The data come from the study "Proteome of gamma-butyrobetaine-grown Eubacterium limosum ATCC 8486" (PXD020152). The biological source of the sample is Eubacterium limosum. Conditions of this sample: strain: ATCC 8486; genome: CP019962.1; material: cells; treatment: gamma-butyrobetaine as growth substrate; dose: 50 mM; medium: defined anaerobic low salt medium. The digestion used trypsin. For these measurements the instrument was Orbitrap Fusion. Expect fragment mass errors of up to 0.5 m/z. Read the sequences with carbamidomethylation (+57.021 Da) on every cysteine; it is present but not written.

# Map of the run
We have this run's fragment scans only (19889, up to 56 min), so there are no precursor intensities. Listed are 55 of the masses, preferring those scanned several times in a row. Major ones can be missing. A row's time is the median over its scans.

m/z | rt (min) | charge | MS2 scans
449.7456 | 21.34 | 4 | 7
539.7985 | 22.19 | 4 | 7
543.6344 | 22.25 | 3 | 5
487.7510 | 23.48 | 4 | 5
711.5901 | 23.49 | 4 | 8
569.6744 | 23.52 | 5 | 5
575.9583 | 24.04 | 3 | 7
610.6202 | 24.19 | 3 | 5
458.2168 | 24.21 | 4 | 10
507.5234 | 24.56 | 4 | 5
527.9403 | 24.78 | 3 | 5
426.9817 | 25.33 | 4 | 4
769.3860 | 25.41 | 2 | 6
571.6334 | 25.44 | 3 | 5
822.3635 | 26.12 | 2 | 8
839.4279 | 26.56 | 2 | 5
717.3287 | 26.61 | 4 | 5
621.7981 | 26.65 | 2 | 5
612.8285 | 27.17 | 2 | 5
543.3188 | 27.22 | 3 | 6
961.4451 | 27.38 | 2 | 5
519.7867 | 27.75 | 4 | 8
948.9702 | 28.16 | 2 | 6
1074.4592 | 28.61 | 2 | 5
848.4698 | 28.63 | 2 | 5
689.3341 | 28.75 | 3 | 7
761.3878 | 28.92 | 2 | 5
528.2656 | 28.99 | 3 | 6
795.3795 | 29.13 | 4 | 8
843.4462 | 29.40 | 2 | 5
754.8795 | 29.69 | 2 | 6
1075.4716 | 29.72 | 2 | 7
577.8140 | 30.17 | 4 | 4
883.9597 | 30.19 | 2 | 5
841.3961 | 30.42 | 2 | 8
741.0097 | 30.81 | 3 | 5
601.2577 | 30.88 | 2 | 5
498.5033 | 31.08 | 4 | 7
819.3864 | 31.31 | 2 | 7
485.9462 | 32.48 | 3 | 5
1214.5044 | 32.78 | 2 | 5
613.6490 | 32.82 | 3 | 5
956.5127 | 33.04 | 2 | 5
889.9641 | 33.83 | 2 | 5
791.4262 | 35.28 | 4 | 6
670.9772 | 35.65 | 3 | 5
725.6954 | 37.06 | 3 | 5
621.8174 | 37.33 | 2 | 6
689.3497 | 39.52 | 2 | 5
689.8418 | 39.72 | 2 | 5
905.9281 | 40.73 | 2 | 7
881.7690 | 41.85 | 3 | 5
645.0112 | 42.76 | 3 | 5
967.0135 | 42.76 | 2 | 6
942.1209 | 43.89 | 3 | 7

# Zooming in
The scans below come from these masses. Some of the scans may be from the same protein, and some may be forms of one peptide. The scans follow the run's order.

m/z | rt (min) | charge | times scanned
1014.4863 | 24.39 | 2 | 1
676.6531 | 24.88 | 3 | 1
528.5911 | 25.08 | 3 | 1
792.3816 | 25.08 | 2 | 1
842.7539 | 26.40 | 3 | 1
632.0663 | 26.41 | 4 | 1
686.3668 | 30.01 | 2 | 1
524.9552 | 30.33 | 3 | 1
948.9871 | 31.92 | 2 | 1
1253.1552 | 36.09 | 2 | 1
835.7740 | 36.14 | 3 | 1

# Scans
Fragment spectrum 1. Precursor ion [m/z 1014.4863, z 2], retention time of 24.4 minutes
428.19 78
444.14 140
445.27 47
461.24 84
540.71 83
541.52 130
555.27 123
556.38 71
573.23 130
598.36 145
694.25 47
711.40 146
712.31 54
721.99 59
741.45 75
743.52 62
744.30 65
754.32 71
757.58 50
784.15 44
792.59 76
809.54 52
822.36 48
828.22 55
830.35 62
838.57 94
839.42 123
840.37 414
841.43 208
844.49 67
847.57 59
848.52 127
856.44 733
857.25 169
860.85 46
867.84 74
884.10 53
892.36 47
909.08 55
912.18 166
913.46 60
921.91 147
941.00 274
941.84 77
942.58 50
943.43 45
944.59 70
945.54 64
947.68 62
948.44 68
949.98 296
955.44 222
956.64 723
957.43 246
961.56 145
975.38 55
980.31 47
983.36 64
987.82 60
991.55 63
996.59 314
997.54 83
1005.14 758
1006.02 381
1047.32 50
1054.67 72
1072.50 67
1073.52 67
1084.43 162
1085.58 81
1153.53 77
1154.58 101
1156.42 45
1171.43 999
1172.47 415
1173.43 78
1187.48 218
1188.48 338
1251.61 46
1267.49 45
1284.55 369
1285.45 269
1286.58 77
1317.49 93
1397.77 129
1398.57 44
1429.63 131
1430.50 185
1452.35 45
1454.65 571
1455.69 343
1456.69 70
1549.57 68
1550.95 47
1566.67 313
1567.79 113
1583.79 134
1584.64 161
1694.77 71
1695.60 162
Annotated peaks:
- y4, 461.24
- y5, 598.36
- y6, 711.40
- y7, 840.37
- y8, 955.44
- y9, 1084.43
- y10, 1171.43
- y11, 1284.55
- y12, 1397.77
- y13, 1454.65
- y14, 1583.79
- y17^2, 956.64
- b4, 444.14
- b5, 573.23
- b8, 856.44
- b9, 943.43
- b10, 1072.50
- b11, 1187.48
- b13, 1429.63
- b14, 1566.67
- b17^2, 941.00
- y6-NH3, 694.25
- y7-H2O, 822.36
- y10-H2O, 1153.53
- y11-NH3, 1267.49
- b5-H2O, 555.27
- b8-NH3, 839.42
- b14-NH3, 1549.57
- precursor-H2O^2, 1005.14
- b4+i, 445.27
- y6+i, 712.31
- y7+i, 841.43
- b8+i, 857.25
- y9+i, 1085.58
- y10+i, 1172.47
- y11+i, 1285.45
- y13+i, 1455.69
- b14+i, 1567.79
- y14+i, 1584.64
Potential peptides:
  DAEKEGLISEDELHQGEK with an M+1 precursor (99%)
Protein: Ribosome-recycling factor (frr, A0AAC9QXQ1)

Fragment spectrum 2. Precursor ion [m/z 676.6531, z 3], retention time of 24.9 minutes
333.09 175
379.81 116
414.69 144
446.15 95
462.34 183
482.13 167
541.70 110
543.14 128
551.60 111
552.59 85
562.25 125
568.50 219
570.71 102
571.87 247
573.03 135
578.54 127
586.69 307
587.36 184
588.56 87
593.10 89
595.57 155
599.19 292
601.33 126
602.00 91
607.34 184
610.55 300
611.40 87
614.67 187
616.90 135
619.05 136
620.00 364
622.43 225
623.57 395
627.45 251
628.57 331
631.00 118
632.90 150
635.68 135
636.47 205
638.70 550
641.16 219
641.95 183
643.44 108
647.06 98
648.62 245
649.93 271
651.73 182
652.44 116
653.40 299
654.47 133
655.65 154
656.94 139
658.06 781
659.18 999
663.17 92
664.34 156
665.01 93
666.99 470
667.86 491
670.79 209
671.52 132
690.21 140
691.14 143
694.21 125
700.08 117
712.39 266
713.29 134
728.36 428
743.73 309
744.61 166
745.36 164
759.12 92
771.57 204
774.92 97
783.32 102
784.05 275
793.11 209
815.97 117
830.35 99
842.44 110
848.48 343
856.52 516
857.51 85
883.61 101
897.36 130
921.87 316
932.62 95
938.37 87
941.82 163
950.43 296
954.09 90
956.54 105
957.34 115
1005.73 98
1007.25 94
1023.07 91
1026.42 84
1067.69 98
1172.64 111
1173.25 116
Annotated peaks:
- y3, 333.09
- y4, 462.34
- y5, 599.19
- y6, 712.39
- y8, 956.54
- y10, 1172.64
- y10^2, 586.69
- y11^2, 643.44
- y12^2, 700.08
- y13^2, 728.36
- y14^2, 793.11
- y16^2, 921.87
- y17^2, 957.34
- y17^3, 638.70
- b8, 856.52
- b12^2, 659.18
- b15^2, 848.48
- b14^2 or y14-H2O^2, 784.05
- y6+i, 713.29
- b8+i, 857.51
Potential peptides:
  DAEKEGLISEDELHQ(+0.98)GEK (98%)
Protein: Ribosome-recycling factor (frr, A0AAC9QXQ1)

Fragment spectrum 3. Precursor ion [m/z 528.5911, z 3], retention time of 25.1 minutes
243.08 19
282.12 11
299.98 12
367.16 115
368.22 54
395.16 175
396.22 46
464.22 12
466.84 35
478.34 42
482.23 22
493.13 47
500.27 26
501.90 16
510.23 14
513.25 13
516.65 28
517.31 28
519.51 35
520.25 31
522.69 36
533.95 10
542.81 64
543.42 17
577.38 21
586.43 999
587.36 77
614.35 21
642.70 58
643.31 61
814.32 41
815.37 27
Annotated peaks:
- y8^2, 478.34
- y9^2, 542.81
- y10^2, 586.43
- b5, 500.27
- b4-H2O, 395.16
- b5-H2O, 482.23
- precursor-H2O^3, 522.69
- b4-H2O+i, 396.22
Potential peptides:
  EGLISEDELHQGEK (90%)
Protein: Ribosome-recycling factor (frr, A0AAC9QXQ1)

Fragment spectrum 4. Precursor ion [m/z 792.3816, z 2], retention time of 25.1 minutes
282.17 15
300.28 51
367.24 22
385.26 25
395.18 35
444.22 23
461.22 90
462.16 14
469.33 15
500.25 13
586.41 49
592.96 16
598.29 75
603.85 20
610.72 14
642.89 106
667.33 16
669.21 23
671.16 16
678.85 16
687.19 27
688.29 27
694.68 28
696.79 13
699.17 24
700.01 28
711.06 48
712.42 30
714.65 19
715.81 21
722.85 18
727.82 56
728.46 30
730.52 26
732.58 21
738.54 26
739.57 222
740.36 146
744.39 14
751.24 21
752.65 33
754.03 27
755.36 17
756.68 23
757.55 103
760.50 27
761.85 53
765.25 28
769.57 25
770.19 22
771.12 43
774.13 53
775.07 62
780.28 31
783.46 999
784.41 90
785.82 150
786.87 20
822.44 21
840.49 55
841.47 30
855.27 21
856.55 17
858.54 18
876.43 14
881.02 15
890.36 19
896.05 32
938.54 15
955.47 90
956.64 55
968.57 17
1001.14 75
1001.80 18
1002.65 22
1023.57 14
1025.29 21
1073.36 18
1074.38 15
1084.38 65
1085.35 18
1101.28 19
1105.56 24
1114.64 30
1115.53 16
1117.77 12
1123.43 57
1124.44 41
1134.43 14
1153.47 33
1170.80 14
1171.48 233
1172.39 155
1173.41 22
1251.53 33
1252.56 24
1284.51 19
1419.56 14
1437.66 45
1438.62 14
Annotated peaks:
- y4, 461.22
- y5, 598.29
- y7, 840.49
- y8, 955.47
- y9, 1084.38
- y10, 1171.48
- y10^2, 586.41
- y11^2, 642.89
- b3, 300.28
- b10, 1123.43
- b11, 1251.53
- y4-NH3, 444.22
- y7-H2O, 822.44
- y10-H2O, 1153.47
- b4-H2O, 395.18
- b8-H2O, 855.27
- b10-H2O, 1105.56
- a4, 385.26
- precursor-H2O^2, 783.46
- y4+i, 462.16
- y7+i, 841.47
- y8+i, 956.64
- y9+i, 1085.35
- b10+i, 1124.44
- y10+i, 1172.39
- b11+i, 1252.56
Potential peptides:
  EGLISEDELHQGEK (99%)
Protein: Ribosome-recycling factor (frr, A0AAC9QXQ1)

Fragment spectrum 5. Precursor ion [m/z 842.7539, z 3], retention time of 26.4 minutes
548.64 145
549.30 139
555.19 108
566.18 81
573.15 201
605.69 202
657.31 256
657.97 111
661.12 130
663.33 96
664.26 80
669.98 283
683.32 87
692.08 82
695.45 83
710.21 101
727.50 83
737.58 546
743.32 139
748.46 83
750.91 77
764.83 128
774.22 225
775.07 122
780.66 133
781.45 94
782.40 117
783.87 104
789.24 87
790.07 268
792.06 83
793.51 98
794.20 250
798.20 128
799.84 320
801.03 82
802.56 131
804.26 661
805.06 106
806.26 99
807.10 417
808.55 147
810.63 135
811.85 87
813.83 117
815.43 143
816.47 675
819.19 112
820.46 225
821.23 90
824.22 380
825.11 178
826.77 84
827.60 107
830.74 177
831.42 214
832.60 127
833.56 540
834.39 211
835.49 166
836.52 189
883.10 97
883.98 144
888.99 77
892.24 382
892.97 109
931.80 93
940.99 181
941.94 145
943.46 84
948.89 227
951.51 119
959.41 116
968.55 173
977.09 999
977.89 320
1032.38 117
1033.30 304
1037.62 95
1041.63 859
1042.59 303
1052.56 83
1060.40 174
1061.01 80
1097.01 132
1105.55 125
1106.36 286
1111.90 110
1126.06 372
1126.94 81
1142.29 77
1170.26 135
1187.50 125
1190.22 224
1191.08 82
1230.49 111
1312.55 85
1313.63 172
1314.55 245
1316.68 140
Annotated peaks:
- y7, 831.42
- y8, 959.41
- y11^2, 669.98
- y12^2, 727.50
- y13^2, 792.06
- y15^2, 892.24
- y17^2, 977.09
- y18^2, 1041.63
- y19^2, 1105.55
- y19^3, 737.58
- y20^2, 1170.26
- y21^3, 804.26
- b5, 573.15
- b7, 743.32
- b9, 943.46
- b11, 1187.50
- b12, 1316.68
- b14^2, 783.87
- b17^2, 940.99
- b20^2, 1126.06
- b21^2, 1190.22
- y7+i, 832.60
Potential peptides:
  DAEKEGLISEDELHQGEKEIQK with an M+1 precursor (99%)
Protein: Ribosome-recycling factor (frr, A0AAC9QXQ1)

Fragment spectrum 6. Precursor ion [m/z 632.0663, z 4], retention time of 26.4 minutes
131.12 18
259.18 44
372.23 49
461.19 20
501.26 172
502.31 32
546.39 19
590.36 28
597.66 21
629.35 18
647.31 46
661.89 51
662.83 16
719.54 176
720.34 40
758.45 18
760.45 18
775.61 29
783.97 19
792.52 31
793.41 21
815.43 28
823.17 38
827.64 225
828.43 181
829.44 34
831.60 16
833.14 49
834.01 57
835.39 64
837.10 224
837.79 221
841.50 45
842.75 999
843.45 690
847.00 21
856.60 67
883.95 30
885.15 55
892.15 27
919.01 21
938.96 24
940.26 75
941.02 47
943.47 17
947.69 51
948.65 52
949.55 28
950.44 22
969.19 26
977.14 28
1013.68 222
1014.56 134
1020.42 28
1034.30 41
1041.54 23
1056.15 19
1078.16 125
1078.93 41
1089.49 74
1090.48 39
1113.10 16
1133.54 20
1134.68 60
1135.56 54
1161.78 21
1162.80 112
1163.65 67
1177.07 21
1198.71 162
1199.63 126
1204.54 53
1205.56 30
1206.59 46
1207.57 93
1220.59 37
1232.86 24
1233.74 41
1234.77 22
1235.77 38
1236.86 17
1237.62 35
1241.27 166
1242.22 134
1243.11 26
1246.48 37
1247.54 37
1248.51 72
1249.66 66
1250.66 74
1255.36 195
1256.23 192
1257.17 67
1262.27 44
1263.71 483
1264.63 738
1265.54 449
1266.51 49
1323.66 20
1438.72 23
Annotated peaks:
- y14^2, 835.39
- y15^2, 892.15
- y16^2, 948.65
- y17^2, 977.14
- y18^2, 1041.54
- b8, 856.60
- b9, 943.47
Potential peptides:
  DAEKEGLISEDELHQGEKEIQK (50%)
Protein: Ribosome-recycling factor (frr, A0AAC9QXQ1), if the peptide is right

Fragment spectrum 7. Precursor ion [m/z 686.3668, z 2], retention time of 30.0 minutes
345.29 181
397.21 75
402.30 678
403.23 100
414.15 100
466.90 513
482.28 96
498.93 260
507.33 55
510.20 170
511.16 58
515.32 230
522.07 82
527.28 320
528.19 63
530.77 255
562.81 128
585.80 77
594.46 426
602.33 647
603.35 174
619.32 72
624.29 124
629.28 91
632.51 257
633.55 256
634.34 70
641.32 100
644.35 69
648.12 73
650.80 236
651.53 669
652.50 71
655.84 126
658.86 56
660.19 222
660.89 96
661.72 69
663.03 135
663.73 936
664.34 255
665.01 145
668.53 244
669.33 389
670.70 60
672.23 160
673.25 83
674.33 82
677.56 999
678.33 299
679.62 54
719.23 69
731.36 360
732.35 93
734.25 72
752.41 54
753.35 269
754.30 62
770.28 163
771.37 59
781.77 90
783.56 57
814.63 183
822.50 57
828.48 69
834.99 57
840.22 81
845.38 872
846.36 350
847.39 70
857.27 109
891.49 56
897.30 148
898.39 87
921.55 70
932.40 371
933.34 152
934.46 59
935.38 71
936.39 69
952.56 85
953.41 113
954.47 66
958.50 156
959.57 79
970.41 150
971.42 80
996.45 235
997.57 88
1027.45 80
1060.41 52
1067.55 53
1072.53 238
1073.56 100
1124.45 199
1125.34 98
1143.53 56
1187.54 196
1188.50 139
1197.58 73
Annotated peaks:
- y3, 345.29
- y4, 402.30
- y5, 515.32
- y6, 602.33
- y7, 731.36
- y8, 845.38
- y9, 958.50
- y10, 1072.53
- y11, 1187.54
- y11^2, 594.46
- y12^2, 650.80
- b4, 414.15
- b5, 527.28
- b6, 641.32
- b7, 770.28
- b8, 857.27
- b9, 970.41
- b10, 1027.45
- b12, 1197.58
- y8-NH3, 828.48
- b4-NH3, 397.21
- b5-NH3, 510.20
- b6-NH3, 624.29
- b7-H2O, 752.41
- b7-NH3, 753.35
- b9-NH3, 953.41
- b11-NH3, 1067.55
- precursor-H2O^2, 677.56
- y4+i, 403.23
- b5-NH3+i, 511.16
- b5+i, 528.19
- y6+i, 603.35
- y7+i, 732.35
- b7-NH3+i, 754.30
- b7+i, 771.37
- y8+i, 846.36
- b9-NH3+i, 954.47
- y9+i, 959.57
- b9+i, 971.42
- y10+i, 1073.56
- y11+i, 1188.50
Potential peptides:
  ALN(+0.98)NLNESLGGLR (65%)
  ALNN(+0.98)LNESLGGLR (35%)
Same sequence; the site is what is uncertain.
Protein: Ribosome-recycling factor (frr, A0AAC9QXQ1)

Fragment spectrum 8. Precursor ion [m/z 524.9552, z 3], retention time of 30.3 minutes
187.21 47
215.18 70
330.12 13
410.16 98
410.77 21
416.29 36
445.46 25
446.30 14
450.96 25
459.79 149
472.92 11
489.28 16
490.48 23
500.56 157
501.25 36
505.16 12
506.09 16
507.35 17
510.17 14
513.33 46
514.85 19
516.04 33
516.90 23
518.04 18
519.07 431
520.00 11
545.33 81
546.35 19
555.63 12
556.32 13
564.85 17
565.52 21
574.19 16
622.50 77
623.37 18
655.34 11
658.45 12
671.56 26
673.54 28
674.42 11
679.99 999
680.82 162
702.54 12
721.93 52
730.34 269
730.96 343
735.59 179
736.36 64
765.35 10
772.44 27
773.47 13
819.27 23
Annotated peaks:
- y4, 416.29
- y5, 545.33
- y7, 772.44
- y8^2, 450.96
- y9^2, 500.56
- y11^2, 622.50
- y12^2, 679.99
- y13^2, 730.34
- b2, 215.18
- a2, 187.21
- precursor-H2O^3, 519.07
- y5+i, 546.35
- y7+i, 773.47
Potential peptides:
  LTDDEVKNIEGVLK (99%)
Protein: Ribosome-recycling factor (frr, A0AAC9QXQ1)

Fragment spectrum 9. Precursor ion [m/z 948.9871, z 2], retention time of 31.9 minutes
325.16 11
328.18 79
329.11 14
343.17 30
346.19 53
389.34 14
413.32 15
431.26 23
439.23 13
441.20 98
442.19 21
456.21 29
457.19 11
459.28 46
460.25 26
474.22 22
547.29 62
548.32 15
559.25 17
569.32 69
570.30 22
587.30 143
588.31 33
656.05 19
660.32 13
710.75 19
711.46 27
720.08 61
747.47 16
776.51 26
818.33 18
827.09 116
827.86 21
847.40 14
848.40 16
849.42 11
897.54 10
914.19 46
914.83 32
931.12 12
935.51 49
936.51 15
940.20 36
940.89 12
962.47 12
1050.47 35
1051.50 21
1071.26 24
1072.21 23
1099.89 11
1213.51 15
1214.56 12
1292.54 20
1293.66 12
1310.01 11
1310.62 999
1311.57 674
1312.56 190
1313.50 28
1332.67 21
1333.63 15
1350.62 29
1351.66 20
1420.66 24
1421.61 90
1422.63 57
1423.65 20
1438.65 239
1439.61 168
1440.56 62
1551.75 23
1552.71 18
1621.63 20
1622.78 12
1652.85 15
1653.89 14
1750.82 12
Annotated peaks:
- y4, 460.25
- y5, 547.29
- y9, 935.51
- y10, 1050.47
- y12, 1310.62
- y13, 1438.65
- y13^2, 720.08
- y14, 1551.75
- y14^2, 776.51
- y15^2, 827.09
- b3, 346.19
- b4, 459.28
- b5, 587.30
- b8, 962.47
- b12, 1350.62
- b16, 1750.82
- y13-NH3, 1421.61
- b3-H2O, 328.18
- b4-H2O, 441.20
- b5-H2O, 569.32
- b12-H2O, 1332.67
- a4, 431.26
- y5+i, 548.32
- b5+i, 588.31
- y9+i, 936.51
- y10+i, 1051.50
- y12+i, 1311.57
- b12+i, 1351.66
- y13-NH3+i, 1422.63
- y13+i, 1439.61
- y14+i, 1552.71
Potential peptides:
  MITIQPYDSTSISAIEK (99%)
Protein: Ribosome-recycling factor (frr, A0AAC9QXQ1)

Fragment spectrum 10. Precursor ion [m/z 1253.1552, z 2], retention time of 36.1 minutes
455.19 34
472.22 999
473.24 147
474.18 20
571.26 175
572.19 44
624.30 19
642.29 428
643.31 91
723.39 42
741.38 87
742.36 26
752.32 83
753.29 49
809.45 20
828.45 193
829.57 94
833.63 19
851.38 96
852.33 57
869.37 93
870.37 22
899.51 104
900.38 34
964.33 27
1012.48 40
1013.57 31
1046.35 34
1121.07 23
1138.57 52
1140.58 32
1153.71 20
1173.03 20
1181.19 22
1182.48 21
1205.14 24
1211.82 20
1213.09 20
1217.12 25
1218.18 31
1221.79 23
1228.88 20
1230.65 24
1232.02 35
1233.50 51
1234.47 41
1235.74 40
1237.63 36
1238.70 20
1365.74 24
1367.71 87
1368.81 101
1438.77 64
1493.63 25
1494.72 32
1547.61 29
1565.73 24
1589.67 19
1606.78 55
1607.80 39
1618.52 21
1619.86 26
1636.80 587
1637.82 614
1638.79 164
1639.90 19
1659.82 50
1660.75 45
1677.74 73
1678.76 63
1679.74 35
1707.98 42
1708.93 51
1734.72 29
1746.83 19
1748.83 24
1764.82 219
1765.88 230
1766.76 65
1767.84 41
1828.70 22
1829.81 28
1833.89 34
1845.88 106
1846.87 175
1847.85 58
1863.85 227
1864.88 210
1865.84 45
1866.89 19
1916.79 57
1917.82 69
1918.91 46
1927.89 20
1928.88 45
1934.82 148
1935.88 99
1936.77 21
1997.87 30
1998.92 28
Annotated peaks:
- y4, 472.22
- y5, 571.26
- y6, 642.29
- y8, 828.45
- y9, 899.51
- y10, 1012.48
- y11, 1140.58
- y13, 1367.71
- y14, 1438.77
- y16, 1636.80
- y17, 1707.98
- y19, 1927.89
- b8, 869.37
- b11, 1138.57
- b13, 1365.74
- b14, 1493.63
- b15, 1606.78
- b16, 1677.74
- b18, 1863.85
- b19, 1934.82
- y4-NH3, 455.19
- y6-H2O, 624.30
- y12-NH3, 1237.63
- y16-NH3, 1619.86
- b8-H2O, 851.38
- b12-H2O, 1233.50
- b15-NH3, 1589.67
- b16-H2O, 1659.82
- b18-H2O, 1845.88
- b18-NH3, 1846.87
- y7 or b6, 741.38
- b17 or y18, 1764.82
- y4+i, 473.24
- y5+i, 572.19
- y6+i, 643.31
- y8+i, 829.57
- b8+i, 870.37
- y9+i, 900.38
- y10+i, 1013.57
- b12-H2O+i, 1234.47
- y12-NH3+i, 1238.70
- b15+i, 1607.80
- y16+i, 1637.82
- b16+i, 1678.76
- y17+i, 1708.93
- b18-NH3+i, 1847.85
- b18+i, 1864.88
- b19+i, 1935.88
Potential peptides:
  VTVDYYGAPTAINQLASVAVPEAR (99%)
Protein: Ribosome-recycling factor (frr, A0AAC9QXQ1)

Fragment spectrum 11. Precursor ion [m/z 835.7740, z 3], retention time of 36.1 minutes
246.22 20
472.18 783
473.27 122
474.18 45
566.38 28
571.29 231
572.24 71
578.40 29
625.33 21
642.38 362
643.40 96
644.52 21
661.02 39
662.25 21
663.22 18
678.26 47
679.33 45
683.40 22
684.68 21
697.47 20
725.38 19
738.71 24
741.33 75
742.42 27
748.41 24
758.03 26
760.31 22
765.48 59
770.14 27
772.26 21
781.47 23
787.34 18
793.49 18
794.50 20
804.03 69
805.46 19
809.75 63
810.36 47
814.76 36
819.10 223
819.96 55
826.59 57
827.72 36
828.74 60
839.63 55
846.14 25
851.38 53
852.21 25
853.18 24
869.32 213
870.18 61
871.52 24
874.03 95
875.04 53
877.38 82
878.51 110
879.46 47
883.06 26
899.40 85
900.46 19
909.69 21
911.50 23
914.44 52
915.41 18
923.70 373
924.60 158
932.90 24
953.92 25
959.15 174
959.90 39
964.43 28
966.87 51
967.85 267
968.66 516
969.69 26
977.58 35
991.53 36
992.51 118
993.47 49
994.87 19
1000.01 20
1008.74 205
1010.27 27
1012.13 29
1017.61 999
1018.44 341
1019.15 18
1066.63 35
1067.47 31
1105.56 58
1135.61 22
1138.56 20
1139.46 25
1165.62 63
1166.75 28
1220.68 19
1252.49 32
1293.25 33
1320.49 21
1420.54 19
The same neutral mass as scan 10, in a different charge state and at about the same time. Recurring here: scan 10's b8, b11, y4, y5, y6 and y9.
Annotated peaks:
- y2, 246.22
- y4, 472.18
- y5, 571.29
- y6, 642.38
- y9, 899.40
- y16^2, 819.10
- y19^2, 964.43
- b8, 869.32
- b11, 1138.56
- b13^2, 683.40
- b19^2, 967.85
- b20^2, 1017.61
- b8-H2O, 851.38
- b18-H2O^2, 923.70
- b19-H2O^2, 959.15
- b20-H2O^2, 1008.74
- b17-H2O^2 or y18-H2O^2, 874.03
- y4+i, 473.27
- y5+i, 572.24
- y6+i, 643.40
- b8-H2O+i, 852.21
- b8+i, 870.18
- y9+i, 900.46
Potential peptides:
  VTVDYYGAPTAINQLASVAVPEAR (99%)
Protein: Ribosome-recycling factor (frr, A0AAC9QXQ1)

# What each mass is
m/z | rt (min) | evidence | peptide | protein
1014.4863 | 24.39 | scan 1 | DAEKEGLISEDELHQGEK with an M+1 precursor | frr
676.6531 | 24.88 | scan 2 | DAEKEGLISEDELHQ(+0.98)GEK | frr
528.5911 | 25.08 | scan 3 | EGLISEDELHQGEK | frr
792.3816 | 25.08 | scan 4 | EGLISEDELHQGEK | frr
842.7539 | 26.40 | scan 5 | DAEKEGLISEDELHQGEKEIQK with an M+1 precursor | frr
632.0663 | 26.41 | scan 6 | DAEKEGLISEDELHQGEKEIQK (only a guess) | frr, if the peptide is right
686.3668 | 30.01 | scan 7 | ALN(+0.98)NLNESLGGLR (site uncertain) | frr
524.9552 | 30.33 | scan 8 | LTDDEVKNIEGVLK | frr
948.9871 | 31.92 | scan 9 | MITIQPYDSTSISAIEK | frr
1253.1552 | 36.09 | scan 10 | VTVDYYGAPTAINQLASVAVPEAR | frr
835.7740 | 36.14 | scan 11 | VTVDYYGAPTAINQLASVAVPEAR | frr

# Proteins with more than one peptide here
- Scans 1, 2, 3, 4, 5, 7, 8, 9, 10 and 11: 7 peptides of Ribosome-recycling factor (frr, A0AAC9QXQ1). These scans cover residues 16-28, 40-80 and 141-176 of its 185 residues. Scan 6 may belong here too.